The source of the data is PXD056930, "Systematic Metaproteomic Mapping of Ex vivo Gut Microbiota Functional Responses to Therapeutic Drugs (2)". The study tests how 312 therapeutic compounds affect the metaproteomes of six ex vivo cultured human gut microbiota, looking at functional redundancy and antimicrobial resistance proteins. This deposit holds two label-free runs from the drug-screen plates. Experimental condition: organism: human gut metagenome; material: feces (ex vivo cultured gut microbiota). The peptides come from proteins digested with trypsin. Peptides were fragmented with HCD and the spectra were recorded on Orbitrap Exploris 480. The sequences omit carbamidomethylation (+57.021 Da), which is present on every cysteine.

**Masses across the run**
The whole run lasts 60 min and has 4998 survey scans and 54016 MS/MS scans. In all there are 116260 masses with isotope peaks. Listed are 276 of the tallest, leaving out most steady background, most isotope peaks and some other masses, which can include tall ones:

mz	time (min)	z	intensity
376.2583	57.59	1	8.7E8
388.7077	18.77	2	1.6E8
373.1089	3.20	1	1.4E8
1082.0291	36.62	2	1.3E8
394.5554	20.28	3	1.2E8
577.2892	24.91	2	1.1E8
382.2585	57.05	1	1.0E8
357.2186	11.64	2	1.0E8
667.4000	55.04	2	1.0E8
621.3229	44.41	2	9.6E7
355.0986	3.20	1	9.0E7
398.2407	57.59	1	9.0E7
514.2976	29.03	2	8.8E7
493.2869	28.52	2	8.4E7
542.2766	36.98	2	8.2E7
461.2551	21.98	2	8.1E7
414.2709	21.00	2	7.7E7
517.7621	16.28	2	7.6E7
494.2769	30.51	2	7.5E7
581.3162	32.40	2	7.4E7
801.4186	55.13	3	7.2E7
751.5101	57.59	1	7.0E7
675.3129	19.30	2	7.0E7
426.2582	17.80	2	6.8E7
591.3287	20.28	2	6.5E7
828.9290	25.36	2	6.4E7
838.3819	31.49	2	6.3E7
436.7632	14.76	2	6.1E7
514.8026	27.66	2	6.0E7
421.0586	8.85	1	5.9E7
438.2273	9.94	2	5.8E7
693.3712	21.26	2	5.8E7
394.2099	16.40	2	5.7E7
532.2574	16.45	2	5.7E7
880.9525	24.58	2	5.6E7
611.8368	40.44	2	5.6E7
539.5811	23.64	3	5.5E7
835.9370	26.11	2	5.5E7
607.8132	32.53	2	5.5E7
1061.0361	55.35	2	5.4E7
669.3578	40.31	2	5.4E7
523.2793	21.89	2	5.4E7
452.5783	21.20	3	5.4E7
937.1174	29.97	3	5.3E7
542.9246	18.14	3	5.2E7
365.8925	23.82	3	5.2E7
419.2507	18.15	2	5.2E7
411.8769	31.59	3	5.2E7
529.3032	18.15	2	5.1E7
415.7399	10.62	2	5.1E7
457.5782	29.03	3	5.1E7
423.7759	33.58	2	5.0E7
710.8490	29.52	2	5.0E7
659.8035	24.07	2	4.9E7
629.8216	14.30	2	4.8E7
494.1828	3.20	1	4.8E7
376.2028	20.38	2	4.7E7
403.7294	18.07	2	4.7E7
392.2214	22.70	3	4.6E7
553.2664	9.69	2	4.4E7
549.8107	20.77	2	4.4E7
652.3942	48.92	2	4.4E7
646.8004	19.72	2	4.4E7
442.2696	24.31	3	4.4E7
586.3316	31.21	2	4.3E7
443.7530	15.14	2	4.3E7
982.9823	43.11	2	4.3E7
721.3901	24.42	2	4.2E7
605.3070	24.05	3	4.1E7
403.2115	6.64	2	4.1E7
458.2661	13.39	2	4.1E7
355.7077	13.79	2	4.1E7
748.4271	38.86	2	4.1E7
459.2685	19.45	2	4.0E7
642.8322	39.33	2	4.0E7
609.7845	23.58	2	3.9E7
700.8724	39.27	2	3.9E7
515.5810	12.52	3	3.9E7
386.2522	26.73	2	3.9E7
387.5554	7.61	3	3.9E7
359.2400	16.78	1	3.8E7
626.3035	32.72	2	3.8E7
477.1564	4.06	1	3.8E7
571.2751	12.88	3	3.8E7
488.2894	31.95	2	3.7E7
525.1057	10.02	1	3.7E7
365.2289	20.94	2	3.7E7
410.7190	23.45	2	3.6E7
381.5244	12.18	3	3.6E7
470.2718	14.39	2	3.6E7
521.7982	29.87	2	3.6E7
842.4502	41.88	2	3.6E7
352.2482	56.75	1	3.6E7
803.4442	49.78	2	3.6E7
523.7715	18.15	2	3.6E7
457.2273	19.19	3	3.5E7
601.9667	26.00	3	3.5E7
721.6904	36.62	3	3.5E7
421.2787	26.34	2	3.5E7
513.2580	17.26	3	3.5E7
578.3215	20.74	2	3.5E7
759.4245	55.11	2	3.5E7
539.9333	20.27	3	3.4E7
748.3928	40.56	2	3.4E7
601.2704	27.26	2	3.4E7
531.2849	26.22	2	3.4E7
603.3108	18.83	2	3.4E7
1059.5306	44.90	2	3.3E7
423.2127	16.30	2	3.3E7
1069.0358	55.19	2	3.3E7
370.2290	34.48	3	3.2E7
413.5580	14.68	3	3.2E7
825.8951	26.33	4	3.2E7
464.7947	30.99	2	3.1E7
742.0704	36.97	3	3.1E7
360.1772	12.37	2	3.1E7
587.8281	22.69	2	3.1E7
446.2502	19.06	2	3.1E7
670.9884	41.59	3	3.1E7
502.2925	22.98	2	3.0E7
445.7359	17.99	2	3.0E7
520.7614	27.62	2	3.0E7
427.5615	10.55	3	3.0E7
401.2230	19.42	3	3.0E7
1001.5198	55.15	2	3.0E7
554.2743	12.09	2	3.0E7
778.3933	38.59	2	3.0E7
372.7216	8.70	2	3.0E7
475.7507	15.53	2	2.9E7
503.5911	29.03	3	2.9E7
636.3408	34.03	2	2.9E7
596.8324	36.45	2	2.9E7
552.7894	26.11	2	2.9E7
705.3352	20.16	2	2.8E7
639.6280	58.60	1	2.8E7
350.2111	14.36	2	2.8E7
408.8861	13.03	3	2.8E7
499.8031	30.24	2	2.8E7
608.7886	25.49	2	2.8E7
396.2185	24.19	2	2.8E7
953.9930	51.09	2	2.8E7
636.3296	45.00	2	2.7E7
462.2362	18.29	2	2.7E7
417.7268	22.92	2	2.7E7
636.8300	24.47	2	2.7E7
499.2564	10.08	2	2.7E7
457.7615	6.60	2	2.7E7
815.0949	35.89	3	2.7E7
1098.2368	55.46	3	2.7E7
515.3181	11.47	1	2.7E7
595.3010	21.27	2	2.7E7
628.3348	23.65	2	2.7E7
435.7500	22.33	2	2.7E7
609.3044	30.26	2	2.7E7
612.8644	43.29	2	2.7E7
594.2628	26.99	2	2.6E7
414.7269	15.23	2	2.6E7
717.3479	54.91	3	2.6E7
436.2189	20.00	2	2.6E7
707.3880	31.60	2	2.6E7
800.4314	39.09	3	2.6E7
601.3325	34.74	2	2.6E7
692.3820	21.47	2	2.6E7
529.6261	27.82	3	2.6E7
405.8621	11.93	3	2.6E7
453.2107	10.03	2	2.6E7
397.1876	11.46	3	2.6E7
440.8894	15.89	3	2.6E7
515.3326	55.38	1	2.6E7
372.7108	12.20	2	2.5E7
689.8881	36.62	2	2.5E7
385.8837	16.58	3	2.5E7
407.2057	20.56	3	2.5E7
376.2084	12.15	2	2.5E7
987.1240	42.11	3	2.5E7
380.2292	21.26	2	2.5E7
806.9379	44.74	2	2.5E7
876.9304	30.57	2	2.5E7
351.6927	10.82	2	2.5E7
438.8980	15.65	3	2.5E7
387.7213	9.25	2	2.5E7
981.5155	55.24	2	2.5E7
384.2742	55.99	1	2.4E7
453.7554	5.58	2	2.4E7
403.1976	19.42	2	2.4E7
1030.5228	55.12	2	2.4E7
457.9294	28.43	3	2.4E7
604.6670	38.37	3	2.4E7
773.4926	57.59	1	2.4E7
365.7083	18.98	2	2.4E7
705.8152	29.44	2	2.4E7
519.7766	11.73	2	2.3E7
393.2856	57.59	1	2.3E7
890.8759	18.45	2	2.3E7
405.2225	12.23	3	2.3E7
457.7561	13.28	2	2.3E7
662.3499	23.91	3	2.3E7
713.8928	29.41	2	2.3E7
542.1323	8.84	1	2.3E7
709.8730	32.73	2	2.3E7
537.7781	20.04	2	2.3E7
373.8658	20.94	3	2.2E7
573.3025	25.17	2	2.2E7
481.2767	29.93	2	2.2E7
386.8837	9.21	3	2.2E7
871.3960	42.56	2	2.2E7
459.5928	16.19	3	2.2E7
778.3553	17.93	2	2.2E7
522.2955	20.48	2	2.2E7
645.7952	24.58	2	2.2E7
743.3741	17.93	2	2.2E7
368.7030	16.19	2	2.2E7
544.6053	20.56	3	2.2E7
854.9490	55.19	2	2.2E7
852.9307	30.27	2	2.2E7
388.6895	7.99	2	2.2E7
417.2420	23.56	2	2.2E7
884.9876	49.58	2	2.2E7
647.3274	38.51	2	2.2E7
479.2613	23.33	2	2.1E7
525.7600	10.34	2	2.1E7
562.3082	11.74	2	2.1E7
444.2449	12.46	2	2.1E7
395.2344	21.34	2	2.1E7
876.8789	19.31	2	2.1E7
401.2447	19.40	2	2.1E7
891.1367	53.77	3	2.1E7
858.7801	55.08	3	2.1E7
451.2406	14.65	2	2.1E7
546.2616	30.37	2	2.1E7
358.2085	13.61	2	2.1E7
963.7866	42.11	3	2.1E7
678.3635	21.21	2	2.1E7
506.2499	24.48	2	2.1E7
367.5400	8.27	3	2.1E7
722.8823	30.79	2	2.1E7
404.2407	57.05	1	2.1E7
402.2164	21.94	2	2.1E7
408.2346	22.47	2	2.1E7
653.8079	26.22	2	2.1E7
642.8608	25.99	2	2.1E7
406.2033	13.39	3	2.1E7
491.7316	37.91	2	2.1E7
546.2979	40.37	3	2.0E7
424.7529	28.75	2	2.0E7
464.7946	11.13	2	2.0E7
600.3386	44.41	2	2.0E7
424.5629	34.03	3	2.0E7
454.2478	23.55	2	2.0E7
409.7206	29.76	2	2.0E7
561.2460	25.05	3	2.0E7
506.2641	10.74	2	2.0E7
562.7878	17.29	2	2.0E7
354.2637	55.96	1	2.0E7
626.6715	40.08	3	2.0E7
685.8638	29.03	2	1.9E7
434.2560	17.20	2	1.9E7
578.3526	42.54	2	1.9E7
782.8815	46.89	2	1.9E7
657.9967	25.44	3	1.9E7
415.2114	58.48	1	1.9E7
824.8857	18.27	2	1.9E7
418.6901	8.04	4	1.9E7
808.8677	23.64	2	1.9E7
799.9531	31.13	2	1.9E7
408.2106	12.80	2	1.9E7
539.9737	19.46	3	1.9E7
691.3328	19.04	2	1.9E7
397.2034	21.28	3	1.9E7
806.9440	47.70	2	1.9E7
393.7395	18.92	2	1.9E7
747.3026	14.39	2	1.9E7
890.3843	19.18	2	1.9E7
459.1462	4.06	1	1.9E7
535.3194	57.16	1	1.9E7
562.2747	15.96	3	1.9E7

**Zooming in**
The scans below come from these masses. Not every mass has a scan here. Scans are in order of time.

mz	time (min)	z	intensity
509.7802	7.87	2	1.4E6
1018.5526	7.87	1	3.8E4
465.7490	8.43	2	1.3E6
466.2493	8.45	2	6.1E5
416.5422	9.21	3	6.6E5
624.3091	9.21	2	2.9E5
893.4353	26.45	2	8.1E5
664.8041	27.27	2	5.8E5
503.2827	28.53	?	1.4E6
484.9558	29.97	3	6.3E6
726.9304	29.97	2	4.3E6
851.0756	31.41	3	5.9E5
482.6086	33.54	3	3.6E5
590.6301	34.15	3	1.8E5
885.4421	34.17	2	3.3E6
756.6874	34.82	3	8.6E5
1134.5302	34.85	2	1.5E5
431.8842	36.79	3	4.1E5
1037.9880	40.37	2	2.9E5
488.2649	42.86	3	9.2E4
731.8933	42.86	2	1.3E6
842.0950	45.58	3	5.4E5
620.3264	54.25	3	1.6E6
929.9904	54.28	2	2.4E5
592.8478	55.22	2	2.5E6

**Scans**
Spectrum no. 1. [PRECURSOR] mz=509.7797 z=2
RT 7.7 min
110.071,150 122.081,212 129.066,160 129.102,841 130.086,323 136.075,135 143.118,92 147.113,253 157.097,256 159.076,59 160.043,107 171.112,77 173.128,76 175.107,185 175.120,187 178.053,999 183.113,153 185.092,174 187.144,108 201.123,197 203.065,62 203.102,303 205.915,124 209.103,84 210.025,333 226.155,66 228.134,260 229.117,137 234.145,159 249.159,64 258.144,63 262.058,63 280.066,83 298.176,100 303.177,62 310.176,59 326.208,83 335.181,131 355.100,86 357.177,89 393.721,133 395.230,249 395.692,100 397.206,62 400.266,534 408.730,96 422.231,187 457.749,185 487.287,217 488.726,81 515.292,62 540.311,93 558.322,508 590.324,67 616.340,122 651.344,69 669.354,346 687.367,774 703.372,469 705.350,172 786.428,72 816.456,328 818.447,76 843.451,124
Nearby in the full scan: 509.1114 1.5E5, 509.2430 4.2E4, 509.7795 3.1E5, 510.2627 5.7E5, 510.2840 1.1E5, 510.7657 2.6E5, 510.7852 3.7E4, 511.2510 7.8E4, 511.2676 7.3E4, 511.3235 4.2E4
Fragment annotation: 175.107 -> a2, 175.120 -> y1, 185.092 -> b2-H2O, 203.102 -> b2, 298.176 -> b3-H2O, 400.266 -> y3, 408.730 -> y7++, 515.292 -> y4, 616.340 -> y5, 703.372 -> y6, 816.456 -> y7
Leading candidate: TTLSTDPKR
Confidence in the match: strong
Other contenders: none found

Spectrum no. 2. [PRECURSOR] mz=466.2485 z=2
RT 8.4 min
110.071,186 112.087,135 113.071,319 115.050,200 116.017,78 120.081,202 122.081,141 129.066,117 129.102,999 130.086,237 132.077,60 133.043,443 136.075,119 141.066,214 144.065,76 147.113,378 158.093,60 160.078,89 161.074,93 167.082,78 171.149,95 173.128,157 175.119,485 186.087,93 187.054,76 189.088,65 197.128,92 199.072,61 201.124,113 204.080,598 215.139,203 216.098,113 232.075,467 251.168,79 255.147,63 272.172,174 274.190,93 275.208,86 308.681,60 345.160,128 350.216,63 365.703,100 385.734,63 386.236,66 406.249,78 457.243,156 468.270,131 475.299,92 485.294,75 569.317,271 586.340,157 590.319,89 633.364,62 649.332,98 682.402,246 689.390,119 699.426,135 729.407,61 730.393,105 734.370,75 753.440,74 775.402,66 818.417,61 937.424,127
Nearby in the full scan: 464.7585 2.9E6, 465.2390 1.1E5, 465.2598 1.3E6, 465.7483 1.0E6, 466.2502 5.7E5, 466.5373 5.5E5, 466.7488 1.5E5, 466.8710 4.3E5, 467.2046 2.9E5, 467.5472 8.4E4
Fragment annotation: 112.087 -> imm. R-NH3, 133.043 -> a1, 158.093 -> y1-NH3, 175.119 -> y1, 204.080 -> a2, 232.075 -> b2, 255.147 -> y2-NH3, 272.172 -> y2, 345.160 -> b3, 350.216 -> y6++, 385.734 -> y7++, 386.236 -> y7++ isotope, 468.270 -> y4-NH3, 485.294 -> y4, 569.317 -> y5-NH3, 586.340 -> y5, 682.402 -> y6-NH3, 699.426 -> y6, 753.440 -> y7-NH3
Leading candidate: CALTGRPR isolated at M+1
Confidence in the match: strong
Other contenders: none found

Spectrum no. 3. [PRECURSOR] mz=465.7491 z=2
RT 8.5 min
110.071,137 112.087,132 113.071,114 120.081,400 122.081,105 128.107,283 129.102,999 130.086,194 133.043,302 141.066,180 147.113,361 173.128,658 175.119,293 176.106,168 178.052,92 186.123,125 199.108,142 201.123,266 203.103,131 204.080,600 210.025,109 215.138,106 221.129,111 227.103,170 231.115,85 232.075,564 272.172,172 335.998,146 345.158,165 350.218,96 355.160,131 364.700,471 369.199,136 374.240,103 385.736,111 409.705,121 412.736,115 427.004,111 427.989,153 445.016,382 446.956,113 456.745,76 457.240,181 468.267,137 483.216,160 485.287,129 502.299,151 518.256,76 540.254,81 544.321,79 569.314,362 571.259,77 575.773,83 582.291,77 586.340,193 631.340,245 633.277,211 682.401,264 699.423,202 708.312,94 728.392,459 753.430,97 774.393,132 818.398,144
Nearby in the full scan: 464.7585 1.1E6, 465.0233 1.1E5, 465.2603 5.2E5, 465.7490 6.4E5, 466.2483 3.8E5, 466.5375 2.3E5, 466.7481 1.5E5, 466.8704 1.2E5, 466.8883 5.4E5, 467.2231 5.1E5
Fragment annotation: 112.087 -> imm. R-NH3, 133.043 -> a1, 175.119 -> y1, 204.080 -> a2, 232.075 -> b2, 272.172 -> y2, 345.158 -> b3, 350.218 -> y6++, 385.736 -> y7++, 456.745 -> parent-H2O++, 457.240 -> parent-NH3++, 468.267 -> y4-NH3, 485.287 -> y4, 569.314 -> y5-NH3, 586.340 -> y5, 682.401 -> y6-NH3, 699.423 -> y6, 753.430 -> y7-NH3
Leading candidate: CALTGRPR
Confidence in the match: very strong
Other contenders: none found

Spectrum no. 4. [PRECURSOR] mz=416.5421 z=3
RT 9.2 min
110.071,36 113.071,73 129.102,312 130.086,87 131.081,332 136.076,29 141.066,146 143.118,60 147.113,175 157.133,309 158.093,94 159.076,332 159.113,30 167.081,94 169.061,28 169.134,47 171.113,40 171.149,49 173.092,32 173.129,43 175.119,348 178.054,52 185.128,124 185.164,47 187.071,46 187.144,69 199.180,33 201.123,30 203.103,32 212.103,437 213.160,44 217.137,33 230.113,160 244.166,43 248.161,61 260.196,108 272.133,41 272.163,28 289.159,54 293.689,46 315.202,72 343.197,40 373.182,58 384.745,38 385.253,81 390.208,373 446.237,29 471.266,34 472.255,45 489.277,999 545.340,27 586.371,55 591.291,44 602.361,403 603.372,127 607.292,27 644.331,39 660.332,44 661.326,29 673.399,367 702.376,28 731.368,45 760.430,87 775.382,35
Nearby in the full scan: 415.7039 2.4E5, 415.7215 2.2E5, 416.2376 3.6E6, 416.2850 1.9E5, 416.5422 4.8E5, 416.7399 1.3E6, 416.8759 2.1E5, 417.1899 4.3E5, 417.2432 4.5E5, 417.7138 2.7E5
Fragment annotation: 129.102 -> y1-H2O, 130.086 -> y1-NH3, 147.113 -> y1, 159.076 -> a2, 169.061 -> b2-H2O, 187.071 -> b2, 230.113 -> a3, 260.196 -> y2, 775.382 -> y7
Leading candidate: EGASKAEAEDIK
Confidence in the match: strong
Other contenders: none found
Looks chimeric with: ASAIVTNR, 2+, precursor 416.24. Ions: 175.119 -> y1, 343.197 -> b4, 390.208 -> y3, 489.277 -> y4, 602.361 -> y5, 673.399 -> y6, 760.430 -> y7

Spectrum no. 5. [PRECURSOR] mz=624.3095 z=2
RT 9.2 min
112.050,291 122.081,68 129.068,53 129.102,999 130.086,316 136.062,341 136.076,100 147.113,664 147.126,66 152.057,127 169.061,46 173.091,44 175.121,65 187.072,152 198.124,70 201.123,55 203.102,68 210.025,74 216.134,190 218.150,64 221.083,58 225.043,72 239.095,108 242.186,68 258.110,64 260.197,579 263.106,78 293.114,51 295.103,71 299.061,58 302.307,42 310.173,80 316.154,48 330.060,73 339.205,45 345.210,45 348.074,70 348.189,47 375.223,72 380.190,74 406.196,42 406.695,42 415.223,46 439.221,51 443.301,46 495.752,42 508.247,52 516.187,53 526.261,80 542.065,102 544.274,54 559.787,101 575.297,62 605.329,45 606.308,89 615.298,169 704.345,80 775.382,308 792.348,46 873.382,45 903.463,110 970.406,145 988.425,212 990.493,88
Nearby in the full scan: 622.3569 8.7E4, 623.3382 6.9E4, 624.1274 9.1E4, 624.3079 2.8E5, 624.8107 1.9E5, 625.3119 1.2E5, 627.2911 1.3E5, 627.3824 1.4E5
Same neutral mass as scan 4, at another charge and at about the same time. Shared peaks include that scan's b2, y1, y2 and y7.
Fragment annotation: 129.102 -> y1-H2O, 130.086 -> y1-NH3, 147.113 -> y1, 169.061 -> b2-H2O, 187.072 -> b2, 198.124 -> internal SK-H2O, 216.134 -> internal SK, 242.186 -> y2-H2O, 258.110 -> b3, 260.197 -> y2, 375.223 -> y3, 495.752 -> y9++, 526.261 -> b6-H2O, 544.274 -> b6, 559.787 -> y11++, 575.297 -> y5, 615.298 -> parent-H2O++, 704.345 -> y6, 775.382 -> y7, 873.382 -> b9, 903.463 -> y8, 970.406 -> b10-H2O, 988.425 -> b10, 990.493 -> y9
Leading candidate: EGASKAEAEDIK
Confidence in the match: very strong
Other contenders: none found

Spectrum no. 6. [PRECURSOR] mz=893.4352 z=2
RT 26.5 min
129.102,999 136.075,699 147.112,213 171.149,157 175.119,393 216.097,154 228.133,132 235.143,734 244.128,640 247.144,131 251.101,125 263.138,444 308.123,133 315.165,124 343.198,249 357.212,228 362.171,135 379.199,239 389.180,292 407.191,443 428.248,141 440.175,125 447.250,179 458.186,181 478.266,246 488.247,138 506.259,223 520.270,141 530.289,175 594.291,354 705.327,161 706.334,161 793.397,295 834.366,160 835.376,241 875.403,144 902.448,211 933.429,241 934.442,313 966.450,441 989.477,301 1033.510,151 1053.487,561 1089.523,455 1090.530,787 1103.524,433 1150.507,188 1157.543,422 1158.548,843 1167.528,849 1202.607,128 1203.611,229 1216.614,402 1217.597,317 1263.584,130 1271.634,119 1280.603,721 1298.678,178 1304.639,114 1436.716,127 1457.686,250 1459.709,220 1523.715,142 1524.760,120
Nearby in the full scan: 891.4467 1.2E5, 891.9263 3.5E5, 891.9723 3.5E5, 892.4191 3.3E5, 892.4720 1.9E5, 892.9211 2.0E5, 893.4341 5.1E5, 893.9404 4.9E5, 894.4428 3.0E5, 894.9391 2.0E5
Fragment annotation: 129.102 -> y1-H2O, 136.075 -> imm. Y, 147.112 -> y1, 235.143 -> a2, 244.128 -> internal SGV, 263.138 -> b2, 308.123 -> internal YSG, 315.165 -> internal LNS, 357.212 -> internal SGVL, 379.199 -> a4, 389.180 -> b4-H2O, 407.191 -> b4, 447.250 -> y4, 478.266 -> a5, 488.247 -> b5-H2O, 506.259 -> b5, 530.289 -> y5-CH4SO, 594.291 -> y5, 835.376 -> y16-NH3++, 966.450 -> y9, 1053.487 -> y10, 1103.524 -> y11-CH4SO, 1150.507 -> y11-NH3, 1167.528 -> y11, 1216.614 -> y12-CH4SO, 1263.584 -> y12-NH3, 1280.603 -> y12, 1436.716 -> y14, 1523.715 -> y15
Leading candidate: VYSGVLNSGDTVM(ox)NSVK
Confidence in the match: very strong
Other contenders: none found

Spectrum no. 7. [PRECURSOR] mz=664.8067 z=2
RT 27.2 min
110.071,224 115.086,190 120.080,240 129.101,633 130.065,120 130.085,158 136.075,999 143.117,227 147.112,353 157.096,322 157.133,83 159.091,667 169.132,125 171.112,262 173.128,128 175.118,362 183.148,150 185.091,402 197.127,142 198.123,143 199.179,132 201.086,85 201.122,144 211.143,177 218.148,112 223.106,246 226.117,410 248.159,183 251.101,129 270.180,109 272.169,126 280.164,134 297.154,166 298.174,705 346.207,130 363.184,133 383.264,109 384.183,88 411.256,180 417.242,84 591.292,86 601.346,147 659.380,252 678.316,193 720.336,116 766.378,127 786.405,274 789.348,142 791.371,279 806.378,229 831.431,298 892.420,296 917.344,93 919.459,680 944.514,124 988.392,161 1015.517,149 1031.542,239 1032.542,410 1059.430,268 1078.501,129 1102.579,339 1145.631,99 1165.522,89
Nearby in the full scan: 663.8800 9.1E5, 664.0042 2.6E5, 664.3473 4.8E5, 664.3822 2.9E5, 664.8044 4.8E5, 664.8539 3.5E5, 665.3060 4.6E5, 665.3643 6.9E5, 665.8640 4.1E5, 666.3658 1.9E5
Fragment annotation: 136.075 -> imm. Y, 143.117 -> a2, 171.112 -> b2, 175.118 -> y1, 270.180 -> b3, 988.392 -> y8, 1059.430 -> y9
Leading candidate: GLVAADDYEGYR
Confidence in the match: strong
Other contenders: none found

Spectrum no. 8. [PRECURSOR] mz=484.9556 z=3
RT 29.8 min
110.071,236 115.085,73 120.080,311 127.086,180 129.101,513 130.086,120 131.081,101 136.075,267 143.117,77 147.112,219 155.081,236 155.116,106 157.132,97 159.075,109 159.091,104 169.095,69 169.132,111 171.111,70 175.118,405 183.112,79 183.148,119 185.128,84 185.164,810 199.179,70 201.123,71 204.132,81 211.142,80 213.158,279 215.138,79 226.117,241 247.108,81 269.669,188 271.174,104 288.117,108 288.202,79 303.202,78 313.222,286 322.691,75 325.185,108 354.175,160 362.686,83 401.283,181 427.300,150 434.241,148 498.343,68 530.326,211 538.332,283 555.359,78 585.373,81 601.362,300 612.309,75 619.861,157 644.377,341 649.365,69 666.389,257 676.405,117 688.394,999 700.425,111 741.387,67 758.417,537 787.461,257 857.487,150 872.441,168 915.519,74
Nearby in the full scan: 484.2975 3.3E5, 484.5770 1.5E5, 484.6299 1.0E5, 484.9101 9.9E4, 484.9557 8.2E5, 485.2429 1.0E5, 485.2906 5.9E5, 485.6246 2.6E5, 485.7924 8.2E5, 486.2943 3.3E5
Fragment annotation: 175.118 -> y1, 269.669 -> b5++, 271.174 -> y2-NH3, 288.117 -> internal SAE, 288.202 -> y2, 313.222 -> b3, 325.185 -> b6-NH3++, 354.175 -> internal PQQ, 401.283 -> y3, 530.326 -> y4, 538.332 -> b5, 601.362 -> y5, 649.365 -> b6-NH3, 666.389 -> b6, 688.394 -> y6, 787.461 -> y7, 915.519 -> y8
Leading candidate: KLAPQQVSAEILR
Confidence in the match: very strong
Other contenders: none found
Looks chimeric with: IVNPIMGVK, 2+, precursor 485.79. Ions: 147.112 -> y1, 213.158 -> b2, 303.202 -> y3, 434.241 -> y4, 644.377 -> y6, 758.417 -> y7, 857.487 -> y8

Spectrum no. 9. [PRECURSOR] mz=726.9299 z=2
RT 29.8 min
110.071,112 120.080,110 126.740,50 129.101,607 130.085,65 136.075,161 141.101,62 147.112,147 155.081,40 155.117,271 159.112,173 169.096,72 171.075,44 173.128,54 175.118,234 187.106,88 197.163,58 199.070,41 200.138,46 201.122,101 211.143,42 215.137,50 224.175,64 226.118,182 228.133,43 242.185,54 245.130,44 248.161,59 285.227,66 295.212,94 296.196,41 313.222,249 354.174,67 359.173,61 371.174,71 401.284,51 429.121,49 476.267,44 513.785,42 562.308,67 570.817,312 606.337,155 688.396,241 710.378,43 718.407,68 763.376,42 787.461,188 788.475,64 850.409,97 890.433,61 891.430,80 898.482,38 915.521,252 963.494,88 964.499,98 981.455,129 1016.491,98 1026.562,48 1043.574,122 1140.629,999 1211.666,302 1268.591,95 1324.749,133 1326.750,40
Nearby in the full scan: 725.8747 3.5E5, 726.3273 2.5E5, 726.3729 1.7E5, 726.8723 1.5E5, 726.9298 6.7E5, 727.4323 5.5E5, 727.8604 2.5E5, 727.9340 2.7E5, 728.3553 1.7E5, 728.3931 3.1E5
The same neutral mass as scan 8, in a different charge state and at about the same time. Shared peaks include scan 8's b3, y1, y3, y6, y7 and y8.
Fragment annotation: 141.101 -> internal AP-CO, 159.112 -> internal VS-CO, 169.096 -> internal AP, 175.118 -> y1, 187.106 -> internal VS, 200.138 -> internal QV-CO, 224.175 -> b2-H2O, 226.118 -> internal PQ, 228.133 -> internal QV, 242.185 -> b2, 285.227 -> a3, 295.212 -> b3-H2O, 296.196 -> b3-NH3, 313.222 -> b3, 354.174 -> internal PQQ, 401.284 -> y3, 513.785 -> y9-NH3++, 562.308 -> y10-NH3++, 570.817 -> y10++, 606.337 -> y11++, 688.396 -> y6, 718.407 -> parent-NH3++, 787.461 -> y7, 915.521 -> y8, 1043.574 -> y9, 1140.629 -> y10, 1211.666 -> y11, 1324.749 -> y12
Leading candidate: KLAPQQVSAEILR
Confidence in the match: very strong
Other contenders: none found

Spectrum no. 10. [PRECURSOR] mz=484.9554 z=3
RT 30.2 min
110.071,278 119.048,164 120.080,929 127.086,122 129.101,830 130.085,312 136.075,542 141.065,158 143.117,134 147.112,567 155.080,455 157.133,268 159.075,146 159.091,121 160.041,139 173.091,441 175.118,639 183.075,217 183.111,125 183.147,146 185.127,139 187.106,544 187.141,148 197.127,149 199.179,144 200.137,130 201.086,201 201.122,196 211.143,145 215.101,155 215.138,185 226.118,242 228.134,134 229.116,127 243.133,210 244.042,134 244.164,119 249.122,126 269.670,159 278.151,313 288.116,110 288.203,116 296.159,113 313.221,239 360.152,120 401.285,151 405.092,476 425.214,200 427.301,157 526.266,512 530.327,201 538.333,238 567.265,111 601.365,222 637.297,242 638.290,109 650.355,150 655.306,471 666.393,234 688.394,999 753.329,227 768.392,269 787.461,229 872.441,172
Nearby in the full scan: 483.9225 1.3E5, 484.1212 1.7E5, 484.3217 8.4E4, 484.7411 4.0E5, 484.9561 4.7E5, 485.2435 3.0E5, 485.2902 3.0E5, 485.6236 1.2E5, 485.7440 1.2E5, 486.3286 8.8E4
Same precursor as scan 8 and at about the same time. The peaks in common include scan 8's b6, y1, y2, y3, y4, y5, y6 and y7.
Fragment annotation: 175.118 -> y1, 197.127 -> b4-NH3++, 269.670 -> b5++, 288.116 -> internal SAE, 288.203 -> y2, 313.221 -> b3, 401.285 -> y3, 425.214 -> internal APQQ, 530.327 -> y4, 538.333 -> b5, 601.365 -> y5, 666.393 -> b6, 688.394 -> y6, 787.461 -> y7
Leading candidate: KLAPQQVSAEILR
Confidence in the match: very strong
Other contenders: none found

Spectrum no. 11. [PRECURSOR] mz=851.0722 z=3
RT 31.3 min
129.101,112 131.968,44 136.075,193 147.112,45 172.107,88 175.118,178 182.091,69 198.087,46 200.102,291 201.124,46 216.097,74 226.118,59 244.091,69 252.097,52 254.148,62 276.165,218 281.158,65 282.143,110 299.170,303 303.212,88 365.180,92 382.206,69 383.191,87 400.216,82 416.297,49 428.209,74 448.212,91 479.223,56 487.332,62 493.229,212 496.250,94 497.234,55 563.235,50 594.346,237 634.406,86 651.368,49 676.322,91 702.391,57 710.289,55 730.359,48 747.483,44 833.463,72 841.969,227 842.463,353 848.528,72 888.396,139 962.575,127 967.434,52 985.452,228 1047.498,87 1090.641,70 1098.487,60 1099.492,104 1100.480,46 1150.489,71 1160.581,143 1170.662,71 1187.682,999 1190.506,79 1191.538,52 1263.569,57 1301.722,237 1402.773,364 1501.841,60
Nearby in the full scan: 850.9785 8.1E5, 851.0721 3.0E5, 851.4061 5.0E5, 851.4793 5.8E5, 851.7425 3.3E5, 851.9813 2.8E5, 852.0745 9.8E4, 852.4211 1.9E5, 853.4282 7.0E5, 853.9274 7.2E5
Fragment annotation: 136.075 -> imm. Y, 175.118 -> y1, 216.097 -> y4-NH3++, 276.165 -> y2, 448.212 -> y4, 493.229 -> y9++, 563.235 -> y5, 676.322 -> y6, 888.396 -> y8, 967.434 -> y9-H2O, 985.452 -> y9, 1099.492 -> y10
Leading candidate: LGLNENKFSGTYQNPPDLN(deam)GDTR
Confidence in the match: strong
Other contenders: none found

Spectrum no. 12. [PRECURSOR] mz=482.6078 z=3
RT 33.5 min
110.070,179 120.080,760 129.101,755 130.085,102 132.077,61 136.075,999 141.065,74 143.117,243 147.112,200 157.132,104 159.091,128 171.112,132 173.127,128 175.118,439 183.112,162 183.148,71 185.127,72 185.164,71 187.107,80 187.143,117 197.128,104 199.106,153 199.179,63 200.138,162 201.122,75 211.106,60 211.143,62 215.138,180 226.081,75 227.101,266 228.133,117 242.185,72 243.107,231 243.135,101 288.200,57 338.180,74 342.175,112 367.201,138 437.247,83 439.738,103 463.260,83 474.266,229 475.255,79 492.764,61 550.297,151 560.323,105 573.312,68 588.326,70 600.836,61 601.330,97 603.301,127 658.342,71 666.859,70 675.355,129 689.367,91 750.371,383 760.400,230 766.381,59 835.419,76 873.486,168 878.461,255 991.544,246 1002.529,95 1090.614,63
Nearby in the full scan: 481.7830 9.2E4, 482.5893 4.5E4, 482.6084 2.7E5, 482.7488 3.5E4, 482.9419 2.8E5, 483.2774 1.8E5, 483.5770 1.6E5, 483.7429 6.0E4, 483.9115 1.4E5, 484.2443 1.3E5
Fragment annotation: 120.080 -> imm. F, 175.118 -> y1, 200.138 -> a2, 211.106 -> b2-NH3, 228.133 -> b2, 338.180 -> b3-H2O, 342.175 -> internal NQV, 437.247 -> b4-H2O, 439.738 -> y7++, 474.266 -> y4, 600.836 -> y10-H2O++, 601.330 -> y10-NH3++, 603.301 -> y5, 658.342 -> y11-NH3++, 666.859 -> y11++, 750.371 -> y6, 878.461 -> y7, 991.544 -> y8, 1090.614 -> y9
Leading candidate: INQVLKFEGLER
Confidence in the match: very strong
Other contenders: none found

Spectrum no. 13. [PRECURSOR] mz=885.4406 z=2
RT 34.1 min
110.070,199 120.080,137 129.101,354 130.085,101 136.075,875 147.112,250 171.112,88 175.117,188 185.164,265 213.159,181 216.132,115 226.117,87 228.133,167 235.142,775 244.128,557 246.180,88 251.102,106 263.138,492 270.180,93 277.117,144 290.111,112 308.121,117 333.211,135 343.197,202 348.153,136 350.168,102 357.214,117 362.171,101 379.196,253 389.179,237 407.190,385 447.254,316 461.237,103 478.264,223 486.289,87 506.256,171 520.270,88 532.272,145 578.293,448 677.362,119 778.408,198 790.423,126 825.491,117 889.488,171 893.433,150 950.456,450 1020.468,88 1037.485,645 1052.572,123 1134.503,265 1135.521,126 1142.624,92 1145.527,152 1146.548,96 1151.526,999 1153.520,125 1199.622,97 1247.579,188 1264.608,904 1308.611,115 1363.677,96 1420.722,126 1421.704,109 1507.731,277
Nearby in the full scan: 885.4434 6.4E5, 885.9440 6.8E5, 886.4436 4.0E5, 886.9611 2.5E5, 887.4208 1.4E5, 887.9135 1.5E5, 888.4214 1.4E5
Against scan 6, this peptide measures about 15.99 Da lighter. The peaks in common include scan 6's b2, b4, b5, y1 and y4. Shifted by that mass: scan 6's y5 to 578.293, y9 to 950.456, y10 to 1037.485, y11 to 1151.526, y12 to 1264.608.
Fragment annotation: 129.101 -> y1-H2O, 130.085 -> y1-NH3, 136.075 -> imm. Y, 147.112 -> y1, 185.164 -> internal VL-CO, 213.159 -> internal VL, 226.117 -> internal SGV-H2O, 228.133 -> internal LN, 235.142 -> a2, 244.128 -> internal SGV, 246.180 -> y2, 251.102 -> internal YS, 263.138 -> b2, 270.180 -> internal GVL, 290.111 -> internal YSG-H2O, 308.121 -> internal YSG, 333.211 -> y3, 350.168 -> b3, 357.214 -> internal SGVL, 379.196 -> a4, 389.179 -> b4-H2O, 407.190 -> b4, 447.254 -> y4, 478.264 -> a5, 506.256 -> b5, 578.293 -> y5, 677.362 -> y6, 778.408 -> y7, 893.433 -> y8, 950.456 -> y9, 1020.468 -> y10-NH3, 1037.485 -> y10, 1134.503 -> y11-NH3, 1151.526 -> y11, 1247.579 -> y12-NH3, 1264.608 -> y12, 1363.677 -> y13, 1507.731 -> y15
Leading candidate: VYSGVLNSGDTVMNSVK
Confidence in the match: very strong
Other contenders: none found

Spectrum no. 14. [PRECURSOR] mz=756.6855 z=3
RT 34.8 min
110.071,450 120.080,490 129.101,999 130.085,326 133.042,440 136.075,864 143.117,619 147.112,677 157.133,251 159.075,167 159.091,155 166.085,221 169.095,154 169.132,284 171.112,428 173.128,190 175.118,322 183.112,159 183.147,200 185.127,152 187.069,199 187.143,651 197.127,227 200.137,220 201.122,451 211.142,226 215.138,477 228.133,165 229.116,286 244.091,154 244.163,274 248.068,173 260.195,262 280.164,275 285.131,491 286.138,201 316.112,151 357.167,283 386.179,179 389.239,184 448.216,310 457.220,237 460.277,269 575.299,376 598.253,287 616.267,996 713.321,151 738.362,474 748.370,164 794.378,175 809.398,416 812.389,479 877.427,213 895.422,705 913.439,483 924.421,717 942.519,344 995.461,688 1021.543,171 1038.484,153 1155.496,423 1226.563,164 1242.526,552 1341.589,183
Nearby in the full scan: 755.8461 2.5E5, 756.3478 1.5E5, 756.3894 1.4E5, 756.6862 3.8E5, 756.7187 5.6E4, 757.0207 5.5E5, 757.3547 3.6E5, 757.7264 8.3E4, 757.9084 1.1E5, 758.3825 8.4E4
Fragment annotation: 110.071 -> imm. H, 120.080 -> imm. F, 129.101 -> y1-H2O, 130.085 -> y1-NH3, 133.042 -> imm. C(cam), 136.075 -> imm. Y, 147.112 -> y1, 159.075 -> internal AD-CO, 169.132 -> internal PV-CO, 173.128 -> internal VT-CO, 183.112 -> internal VT-H2O, 187.069 -> internal AD, 187.143 -> internal TL-CO, 197.127 -> internal PV, 201.122 -> internal VT, 215.138 -> internal TL, 248.068 -> internal SC, 260.195 -> y2, 285.131 -> b2, 316.112 -> internal DAE, 357.167 -> b6++, 386.179 -> b3, 389.239 -> y3, 448.216 -> b8-H2O++, 457.220 -> b8++, 460.277 -> y4, 575.299 -> y5, 598.253 -> b5-H2O, 616.267 -> b5, 713.321 -> b6, 738.362 -> y6, 794.378 -> b7-H2O, 809.398 -> y7, 812.389 -> b7, 895.422 -> b8-H2O, 913.439 -> b8, 924.421 -> y8, 995.461 -> y9, 1155.496 -> y10, 1242.526 -> y11
Leading candidate: FHTTEPVTLSCADAYDAELK
Confidence in the match: very strong
Other contenders: none found

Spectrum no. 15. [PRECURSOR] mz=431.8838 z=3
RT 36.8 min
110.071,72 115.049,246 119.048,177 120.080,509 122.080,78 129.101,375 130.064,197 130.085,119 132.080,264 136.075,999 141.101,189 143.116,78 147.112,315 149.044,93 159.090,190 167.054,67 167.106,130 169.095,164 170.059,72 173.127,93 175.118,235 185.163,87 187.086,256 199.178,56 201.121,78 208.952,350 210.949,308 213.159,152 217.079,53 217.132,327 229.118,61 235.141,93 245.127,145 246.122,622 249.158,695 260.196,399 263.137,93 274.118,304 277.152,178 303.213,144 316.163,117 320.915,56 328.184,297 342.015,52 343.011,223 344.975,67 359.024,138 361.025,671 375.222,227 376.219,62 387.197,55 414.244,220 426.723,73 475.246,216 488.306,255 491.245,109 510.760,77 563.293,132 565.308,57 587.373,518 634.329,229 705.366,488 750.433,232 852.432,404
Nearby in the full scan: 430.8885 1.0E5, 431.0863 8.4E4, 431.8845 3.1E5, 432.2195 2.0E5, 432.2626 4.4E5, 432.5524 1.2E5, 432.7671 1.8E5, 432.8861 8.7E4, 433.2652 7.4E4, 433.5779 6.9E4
Fragment annotation: 120.080 -> imm. F, 159.090 -> imm. W, 175.118 -> y1, 246.122 -> a2, 274.118 -> b2, 303.213 -> y2, 316.163 -> internal APF, 414.244 -> y3-H2O, 426.723 -> y7++, 475.246 -> y8++, 510.760 -> y9++, 563.293 -> y4, 634.329 -> y5, 705.366 -> y6, 852.432 -> y7
Leading candidate: SWAPFAAMEKR
Confidence in the match: very strong
Other contenders: none found

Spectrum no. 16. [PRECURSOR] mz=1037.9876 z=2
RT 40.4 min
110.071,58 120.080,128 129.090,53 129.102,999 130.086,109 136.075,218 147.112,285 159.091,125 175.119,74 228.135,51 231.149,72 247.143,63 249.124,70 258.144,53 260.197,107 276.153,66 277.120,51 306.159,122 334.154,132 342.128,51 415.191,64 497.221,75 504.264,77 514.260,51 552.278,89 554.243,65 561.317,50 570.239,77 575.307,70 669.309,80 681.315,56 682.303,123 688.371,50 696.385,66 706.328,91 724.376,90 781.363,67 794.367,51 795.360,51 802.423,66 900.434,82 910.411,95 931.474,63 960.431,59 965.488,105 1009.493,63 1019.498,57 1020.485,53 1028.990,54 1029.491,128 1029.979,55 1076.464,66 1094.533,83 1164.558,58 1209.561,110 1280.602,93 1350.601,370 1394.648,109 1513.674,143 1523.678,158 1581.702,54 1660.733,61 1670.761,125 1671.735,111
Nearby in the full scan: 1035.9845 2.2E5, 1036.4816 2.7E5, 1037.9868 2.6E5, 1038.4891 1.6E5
Fragment annotation: 120.080 -> imm. F, 129.102 -> y1-H2O, 130.086 -> y1-NH3, 136.075 -> imm. Y, 147.112 -> y1, 249.124 -> a2, 260.197 -> y2, 277.120 -> b2, 504.264 -> y4, 552.278 -> b4, 575.307 -> y5, 681.315 -> b5, 795.360 -> b6, 802.423 -> y7, 965.488 -> y8, 1028.990 -> parent-H2O++, 1029.491 -> parent-NH3++, 1094.533 -> y9, 1209.561 -> y10, 1280.602 -> y11, 1394.648 -> y12, 1523.678 -> y13, 1670.761 -> y14
Leading candidate: EFKFENADEYNLADEIK
Confidence in the match: very strong
Other contenders: none found

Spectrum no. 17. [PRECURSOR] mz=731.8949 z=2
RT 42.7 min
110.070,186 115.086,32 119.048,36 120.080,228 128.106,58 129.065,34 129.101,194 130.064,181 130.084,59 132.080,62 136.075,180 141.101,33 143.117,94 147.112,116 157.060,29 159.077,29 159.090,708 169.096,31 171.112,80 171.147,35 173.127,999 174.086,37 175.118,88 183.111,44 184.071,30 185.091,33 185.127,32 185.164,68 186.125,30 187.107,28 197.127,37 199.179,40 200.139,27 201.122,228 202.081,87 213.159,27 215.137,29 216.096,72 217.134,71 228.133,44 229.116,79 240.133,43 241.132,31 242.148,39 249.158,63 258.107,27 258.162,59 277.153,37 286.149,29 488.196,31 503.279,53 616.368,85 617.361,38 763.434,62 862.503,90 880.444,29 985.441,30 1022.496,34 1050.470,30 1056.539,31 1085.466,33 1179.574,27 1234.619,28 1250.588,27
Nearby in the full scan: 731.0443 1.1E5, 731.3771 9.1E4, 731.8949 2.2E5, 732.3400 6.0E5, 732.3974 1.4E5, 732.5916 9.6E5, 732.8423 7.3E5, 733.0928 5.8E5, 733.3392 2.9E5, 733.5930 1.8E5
Fragment annotation: 120.080 -> imm. F, 129.101 -> y1-H2O, 130.084 -> y1-NH3, 147.112 -> y1, 201.122 -> a2, 229.116 -> b2, 488.196 -> b5, 503.279 -> y5, 616.368 -> y6, 763.434 -> y7, 862.503 -> y8
Leading candidate: LDDSGIVFIGAEVK
Confidence in the match: very strong
Other contenders: none found

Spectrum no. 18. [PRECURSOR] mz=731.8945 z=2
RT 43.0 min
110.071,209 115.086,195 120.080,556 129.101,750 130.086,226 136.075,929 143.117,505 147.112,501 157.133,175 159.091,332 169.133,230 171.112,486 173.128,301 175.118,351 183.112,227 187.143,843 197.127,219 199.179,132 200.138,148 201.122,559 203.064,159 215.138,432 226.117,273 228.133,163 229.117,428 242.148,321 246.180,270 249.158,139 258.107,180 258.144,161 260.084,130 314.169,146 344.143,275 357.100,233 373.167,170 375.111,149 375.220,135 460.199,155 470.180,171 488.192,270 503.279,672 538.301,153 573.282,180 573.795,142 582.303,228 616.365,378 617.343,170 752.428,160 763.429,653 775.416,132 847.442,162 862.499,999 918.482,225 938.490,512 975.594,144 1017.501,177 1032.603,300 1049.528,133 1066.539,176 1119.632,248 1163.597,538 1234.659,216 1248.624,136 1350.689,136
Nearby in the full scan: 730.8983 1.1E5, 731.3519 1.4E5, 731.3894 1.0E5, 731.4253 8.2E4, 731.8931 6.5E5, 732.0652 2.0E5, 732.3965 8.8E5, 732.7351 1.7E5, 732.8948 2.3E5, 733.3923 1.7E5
The same precursor as scan 17 and at about the same time. Shared peaks include that scan's b2, b5, y1, y5, y6, y7 and y8.
Fragment annotation: 120.080 -> imm. F, 129.101 -> y1-H2O, 130.086 -> y1-NH3, 147.112 -> y1, 201.122 -> a2, 229.117 -> b2, 242.148 -> internal IGA, 246.180 -> y2, 258.107 -> internal GAE, 258.144 -> internal SGI, 260.084 -> internal DSG, 344.143 -> b3, 373.167 -> internal DSGI, 375.111 -> internal DDSG, 375.220 -> y3, 460.199 -> a5, 470.180 -> b5-H2O, 488.192 -> b5, 503.279 -> y5, 616.365 -> y6, 763.429 -> y7, 862.499 -> y8, 1032.603 -> y10, 1119.632 -> y11, 1234.659 -> y12
Leading candidate: LDDSGIVFIGAEVK
Confidence in the match: very strong
Other contenders: none found

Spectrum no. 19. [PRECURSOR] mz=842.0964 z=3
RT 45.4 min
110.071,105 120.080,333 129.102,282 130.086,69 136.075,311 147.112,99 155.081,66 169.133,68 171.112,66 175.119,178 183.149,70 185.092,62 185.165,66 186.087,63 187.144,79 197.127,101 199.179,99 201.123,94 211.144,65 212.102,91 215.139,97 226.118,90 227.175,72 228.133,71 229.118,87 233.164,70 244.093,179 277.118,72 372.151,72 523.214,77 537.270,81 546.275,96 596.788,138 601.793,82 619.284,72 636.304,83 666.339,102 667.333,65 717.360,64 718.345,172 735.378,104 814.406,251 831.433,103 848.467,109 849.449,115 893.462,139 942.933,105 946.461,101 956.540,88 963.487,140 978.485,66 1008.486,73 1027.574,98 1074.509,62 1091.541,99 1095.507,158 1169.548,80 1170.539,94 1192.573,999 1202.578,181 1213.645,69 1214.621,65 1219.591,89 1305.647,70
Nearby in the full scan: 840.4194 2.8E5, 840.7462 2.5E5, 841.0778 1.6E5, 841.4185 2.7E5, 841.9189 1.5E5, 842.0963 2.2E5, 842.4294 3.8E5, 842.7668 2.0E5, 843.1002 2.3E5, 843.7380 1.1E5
Fragment annotation: no assignments
Leading candidate: unassigned

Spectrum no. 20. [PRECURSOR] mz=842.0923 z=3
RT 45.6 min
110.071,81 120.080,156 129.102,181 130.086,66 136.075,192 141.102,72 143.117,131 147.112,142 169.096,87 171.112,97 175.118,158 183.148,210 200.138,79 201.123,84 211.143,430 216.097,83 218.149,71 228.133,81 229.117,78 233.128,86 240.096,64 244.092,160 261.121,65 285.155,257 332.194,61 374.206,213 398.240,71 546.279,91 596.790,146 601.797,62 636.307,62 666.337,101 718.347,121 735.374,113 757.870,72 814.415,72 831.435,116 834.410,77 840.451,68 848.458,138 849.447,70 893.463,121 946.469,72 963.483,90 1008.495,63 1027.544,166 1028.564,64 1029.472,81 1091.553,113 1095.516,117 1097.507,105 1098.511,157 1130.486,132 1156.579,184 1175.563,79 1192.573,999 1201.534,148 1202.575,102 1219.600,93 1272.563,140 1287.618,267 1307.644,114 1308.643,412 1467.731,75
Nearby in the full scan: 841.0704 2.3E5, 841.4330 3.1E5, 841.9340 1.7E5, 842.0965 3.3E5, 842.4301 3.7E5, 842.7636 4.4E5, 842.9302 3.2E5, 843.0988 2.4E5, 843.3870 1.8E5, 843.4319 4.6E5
Fragment annotation: no assignments
Leading candidate: no confident match

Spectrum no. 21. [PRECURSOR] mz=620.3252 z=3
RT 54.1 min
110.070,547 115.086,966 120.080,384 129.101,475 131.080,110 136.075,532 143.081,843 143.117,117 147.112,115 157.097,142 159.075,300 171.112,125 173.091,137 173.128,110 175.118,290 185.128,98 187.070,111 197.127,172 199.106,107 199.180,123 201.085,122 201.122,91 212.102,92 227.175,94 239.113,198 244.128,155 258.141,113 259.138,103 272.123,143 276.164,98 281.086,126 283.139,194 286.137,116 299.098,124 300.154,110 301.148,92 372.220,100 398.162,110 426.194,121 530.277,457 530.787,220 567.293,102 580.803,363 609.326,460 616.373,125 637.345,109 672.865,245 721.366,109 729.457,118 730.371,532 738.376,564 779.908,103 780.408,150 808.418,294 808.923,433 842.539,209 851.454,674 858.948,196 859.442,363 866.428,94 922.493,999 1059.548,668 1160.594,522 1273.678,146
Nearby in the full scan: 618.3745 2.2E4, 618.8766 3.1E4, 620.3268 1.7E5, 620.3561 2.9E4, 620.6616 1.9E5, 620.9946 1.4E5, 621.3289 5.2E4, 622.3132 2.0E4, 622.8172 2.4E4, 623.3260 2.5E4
Fragment annotation: 110.070 -> imm. H, 115.086 -> a2, 129.101 -> internal GV-CO, 131.080 -> internal TG-CO, 136.075 -> imm. Y, 143.081 -> b2, 157.097 -> internal GV, 159.075 -> internal TG, 173.091 -> internal AT, 175.118 -> y1, 185.128 -> internal AL, 187.070 -> internal DA, 239.113 -> internal TH, 244.128 -> b3, 258.141 -> internal TGV, 259.138 -> y2-NH3, 272.123 -> internal GVD, 276.164 -> y2, 283.139 -> b4-H2O, 286.137 -> internal VDA, 300.154 -> internal DAL, 301.148 -> b4, 372.220 -> y3-NH3, 530.277 -> y9++, 580.803 -> y10++, 609.326 -> y5, 637.345 -> y11++, 672.865 -> y12++, 721.366 -> y13-H2O++, 730.371 -> y13++, 738.376 -> y6, 779.908 -> y14++, 780.408 -> y14++ isotope, 808.418 -> y15++, 808.923 -> y15++ isotope, 851.454 -> y7, 858.948 -> y16++, 859.442 -> y16++ isotope, 922.493 -> y8, 1059.548 -> y9, 1160.594 -> y10, 1273.678 -> y11
Leading candidate: AATGVDALTHAIEGYITR
Confidence in the match: moderate
Other contenders: AATGVDALTHAIEGYLTR - very weak
Mass alone cannot separate the I and L versions.

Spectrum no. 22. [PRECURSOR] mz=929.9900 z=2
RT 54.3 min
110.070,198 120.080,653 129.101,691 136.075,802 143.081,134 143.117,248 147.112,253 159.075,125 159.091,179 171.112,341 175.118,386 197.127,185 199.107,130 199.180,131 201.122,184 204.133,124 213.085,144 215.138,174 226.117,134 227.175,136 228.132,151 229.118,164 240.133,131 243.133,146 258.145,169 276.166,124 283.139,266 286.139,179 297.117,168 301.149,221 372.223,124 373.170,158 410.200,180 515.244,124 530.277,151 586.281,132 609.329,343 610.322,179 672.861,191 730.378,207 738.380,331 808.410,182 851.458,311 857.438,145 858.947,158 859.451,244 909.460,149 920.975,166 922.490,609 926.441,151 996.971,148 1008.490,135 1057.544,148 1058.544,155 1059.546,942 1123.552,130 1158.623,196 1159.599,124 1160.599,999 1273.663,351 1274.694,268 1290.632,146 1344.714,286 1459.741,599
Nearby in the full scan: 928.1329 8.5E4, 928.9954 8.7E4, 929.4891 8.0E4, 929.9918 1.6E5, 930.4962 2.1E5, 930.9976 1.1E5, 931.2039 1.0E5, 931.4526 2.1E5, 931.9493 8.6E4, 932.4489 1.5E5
Fragment annotation: 110.070 -> imm. H, 136.075 -> imm. Y, 143.081 -> b2, 159.075 -> internal TG, 175.118 -> y1, 197.127 -> internal LT-H2O, 215.138 -> internal LT, 226.117 -> b3-H2O, 240.133 -> internal TGV-H2O, 243.133 -> internal IE, 258.145 -> internal TGV, 276.166 -> y2, 283.139 -> b4-H2O, 286.139 -> internal VDA, 301.149 -> b4, 372.223 -> y3-NH3, 373.170 -> internal TGVD, 515.244 -> b6, 530.277 -> y9++, 586.281 -> b7, 609.329 -> y5, 672.861 -> y12++, 730.378 -> y13++, 738.380 -> y6, 808.410 -> y15++, 851.458 -> y7, 858.947 -> y16++, 859.451 -> y16++ isotope, 920.975 -> parent-H2O++, 922.490 -> y8, 1008.490 -> b11, 1059.546 -> y9, 1160.599 -> y10, 1273.663 -> y11, 1344.714 -> y12, 1459.741 -> y13
Leading candidate: AATGVDALTHAIEGYITR
Confidence in the match: moderate
Other contenders: AATGVDALTHAIEGYLTR - very weak
Mass alone cannot separate the I and L versions.

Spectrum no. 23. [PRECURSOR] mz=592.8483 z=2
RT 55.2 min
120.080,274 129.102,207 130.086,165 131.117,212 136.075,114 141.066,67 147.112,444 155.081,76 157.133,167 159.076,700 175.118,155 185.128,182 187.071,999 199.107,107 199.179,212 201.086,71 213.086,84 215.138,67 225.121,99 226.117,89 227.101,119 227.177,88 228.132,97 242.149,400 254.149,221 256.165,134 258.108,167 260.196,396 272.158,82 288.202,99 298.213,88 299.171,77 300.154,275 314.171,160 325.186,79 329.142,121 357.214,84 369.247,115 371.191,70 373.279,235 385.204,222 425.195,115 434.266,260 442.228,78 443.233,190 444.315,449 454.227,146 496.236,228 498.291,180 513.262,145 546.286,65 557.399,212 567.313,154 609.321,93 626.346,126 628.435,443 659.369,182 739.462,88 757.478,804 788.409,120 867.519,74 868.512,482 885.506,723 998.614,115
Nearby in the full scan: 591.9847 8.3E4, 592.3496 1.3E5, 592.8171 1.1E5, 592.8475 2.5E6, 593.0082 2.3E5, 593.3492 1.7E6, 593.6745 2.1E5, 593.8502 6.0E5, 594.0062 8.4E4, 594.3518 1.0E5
Fragment annotation: 129.102 -> y1-H2O, 130.086 -> y1-NH3, 147.112 -> y1, 157.133 -> internal AL-CO, 159.076 -> a2, 185.128 -> internal AL, 187.071 -> b2, 201.086 -> internal EA, 242.149 -> internal LQ, 256.165 -> internal AIA, 258.108 -> internal QE, 260.196 -> y2, 272.158 -> a3, 298.213 -> internal IAL, 300.154 -> b3, 314.171 -> internal EAI, 329.142 -> internal QEA, 369.247 -> internal AIAL, 371.191 -> internal LQE, 373.279 -> y3, 385.204 -> internal EAIA, 434.266 -> y8-H2O++, 442.228 -> internal ALQE, 444.315 -> y4, 557.399 -> y5, 628.435 -> y6, 739.462 -> y7-H2O, 757.478 -> y7, 867.519 -> y8-H2O, 868.512 -> y8-NH3, 998.614 -> y9
Leading candidate: DALQEAIALLK
Confidence in the match: very strong
Other contenders: none found

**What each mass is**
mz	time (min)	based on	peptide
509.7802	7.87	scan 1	TTLSTDPKR
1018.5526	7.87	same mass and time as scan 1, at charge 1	TTLSTDPKR
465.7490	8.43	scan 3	CALTGRPR
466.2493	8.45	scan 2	CALTGRPR isolated at M+1
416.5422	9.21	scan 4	EGASKAEAEDIK
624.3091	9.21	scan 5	EGASKAEAEDIK
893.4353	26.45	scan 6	VYSGVLNSGDTVM(ox)NSVK
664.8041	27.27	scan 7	GLVAADDYEGYR
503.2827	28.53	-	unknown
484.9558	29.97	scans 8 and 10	KLAPQQVSAEILR
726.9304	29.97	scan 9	KLAPQQVSAEILR
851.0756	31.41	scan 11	LGLNENKFSGTYQNPPDLN(deam)GDTR
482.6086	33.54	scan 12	INQVLKFEGLER
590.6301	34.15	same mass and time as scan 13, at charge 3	VYSGVLNSGDTVMNSVK
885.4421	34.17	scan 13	VYSGVLNSGDTVMNSVK
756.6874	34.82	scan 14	FHTTEPVTLSCADAYDAELK
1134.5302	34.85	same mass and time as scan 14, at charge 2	FHTTEPVTLSCADAYDAELK
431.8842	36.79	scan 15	SWAPFAAMEKR
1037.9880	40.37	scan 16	EFKFENADEYNLADEIK
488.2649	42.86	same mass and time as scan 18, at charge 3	LDDSGIVFIGAEVK
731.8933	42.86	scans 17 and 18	LDDSGIVFIGAEVK
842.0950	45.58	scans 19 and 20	unknown
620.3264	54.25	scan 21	AATGVDALTHAIEGYITR (I or L uncertain)
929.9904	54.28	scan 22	AATGVDALTHAIEGYITR (I or L uncertain)
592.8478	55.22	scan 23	DALQEAIALLK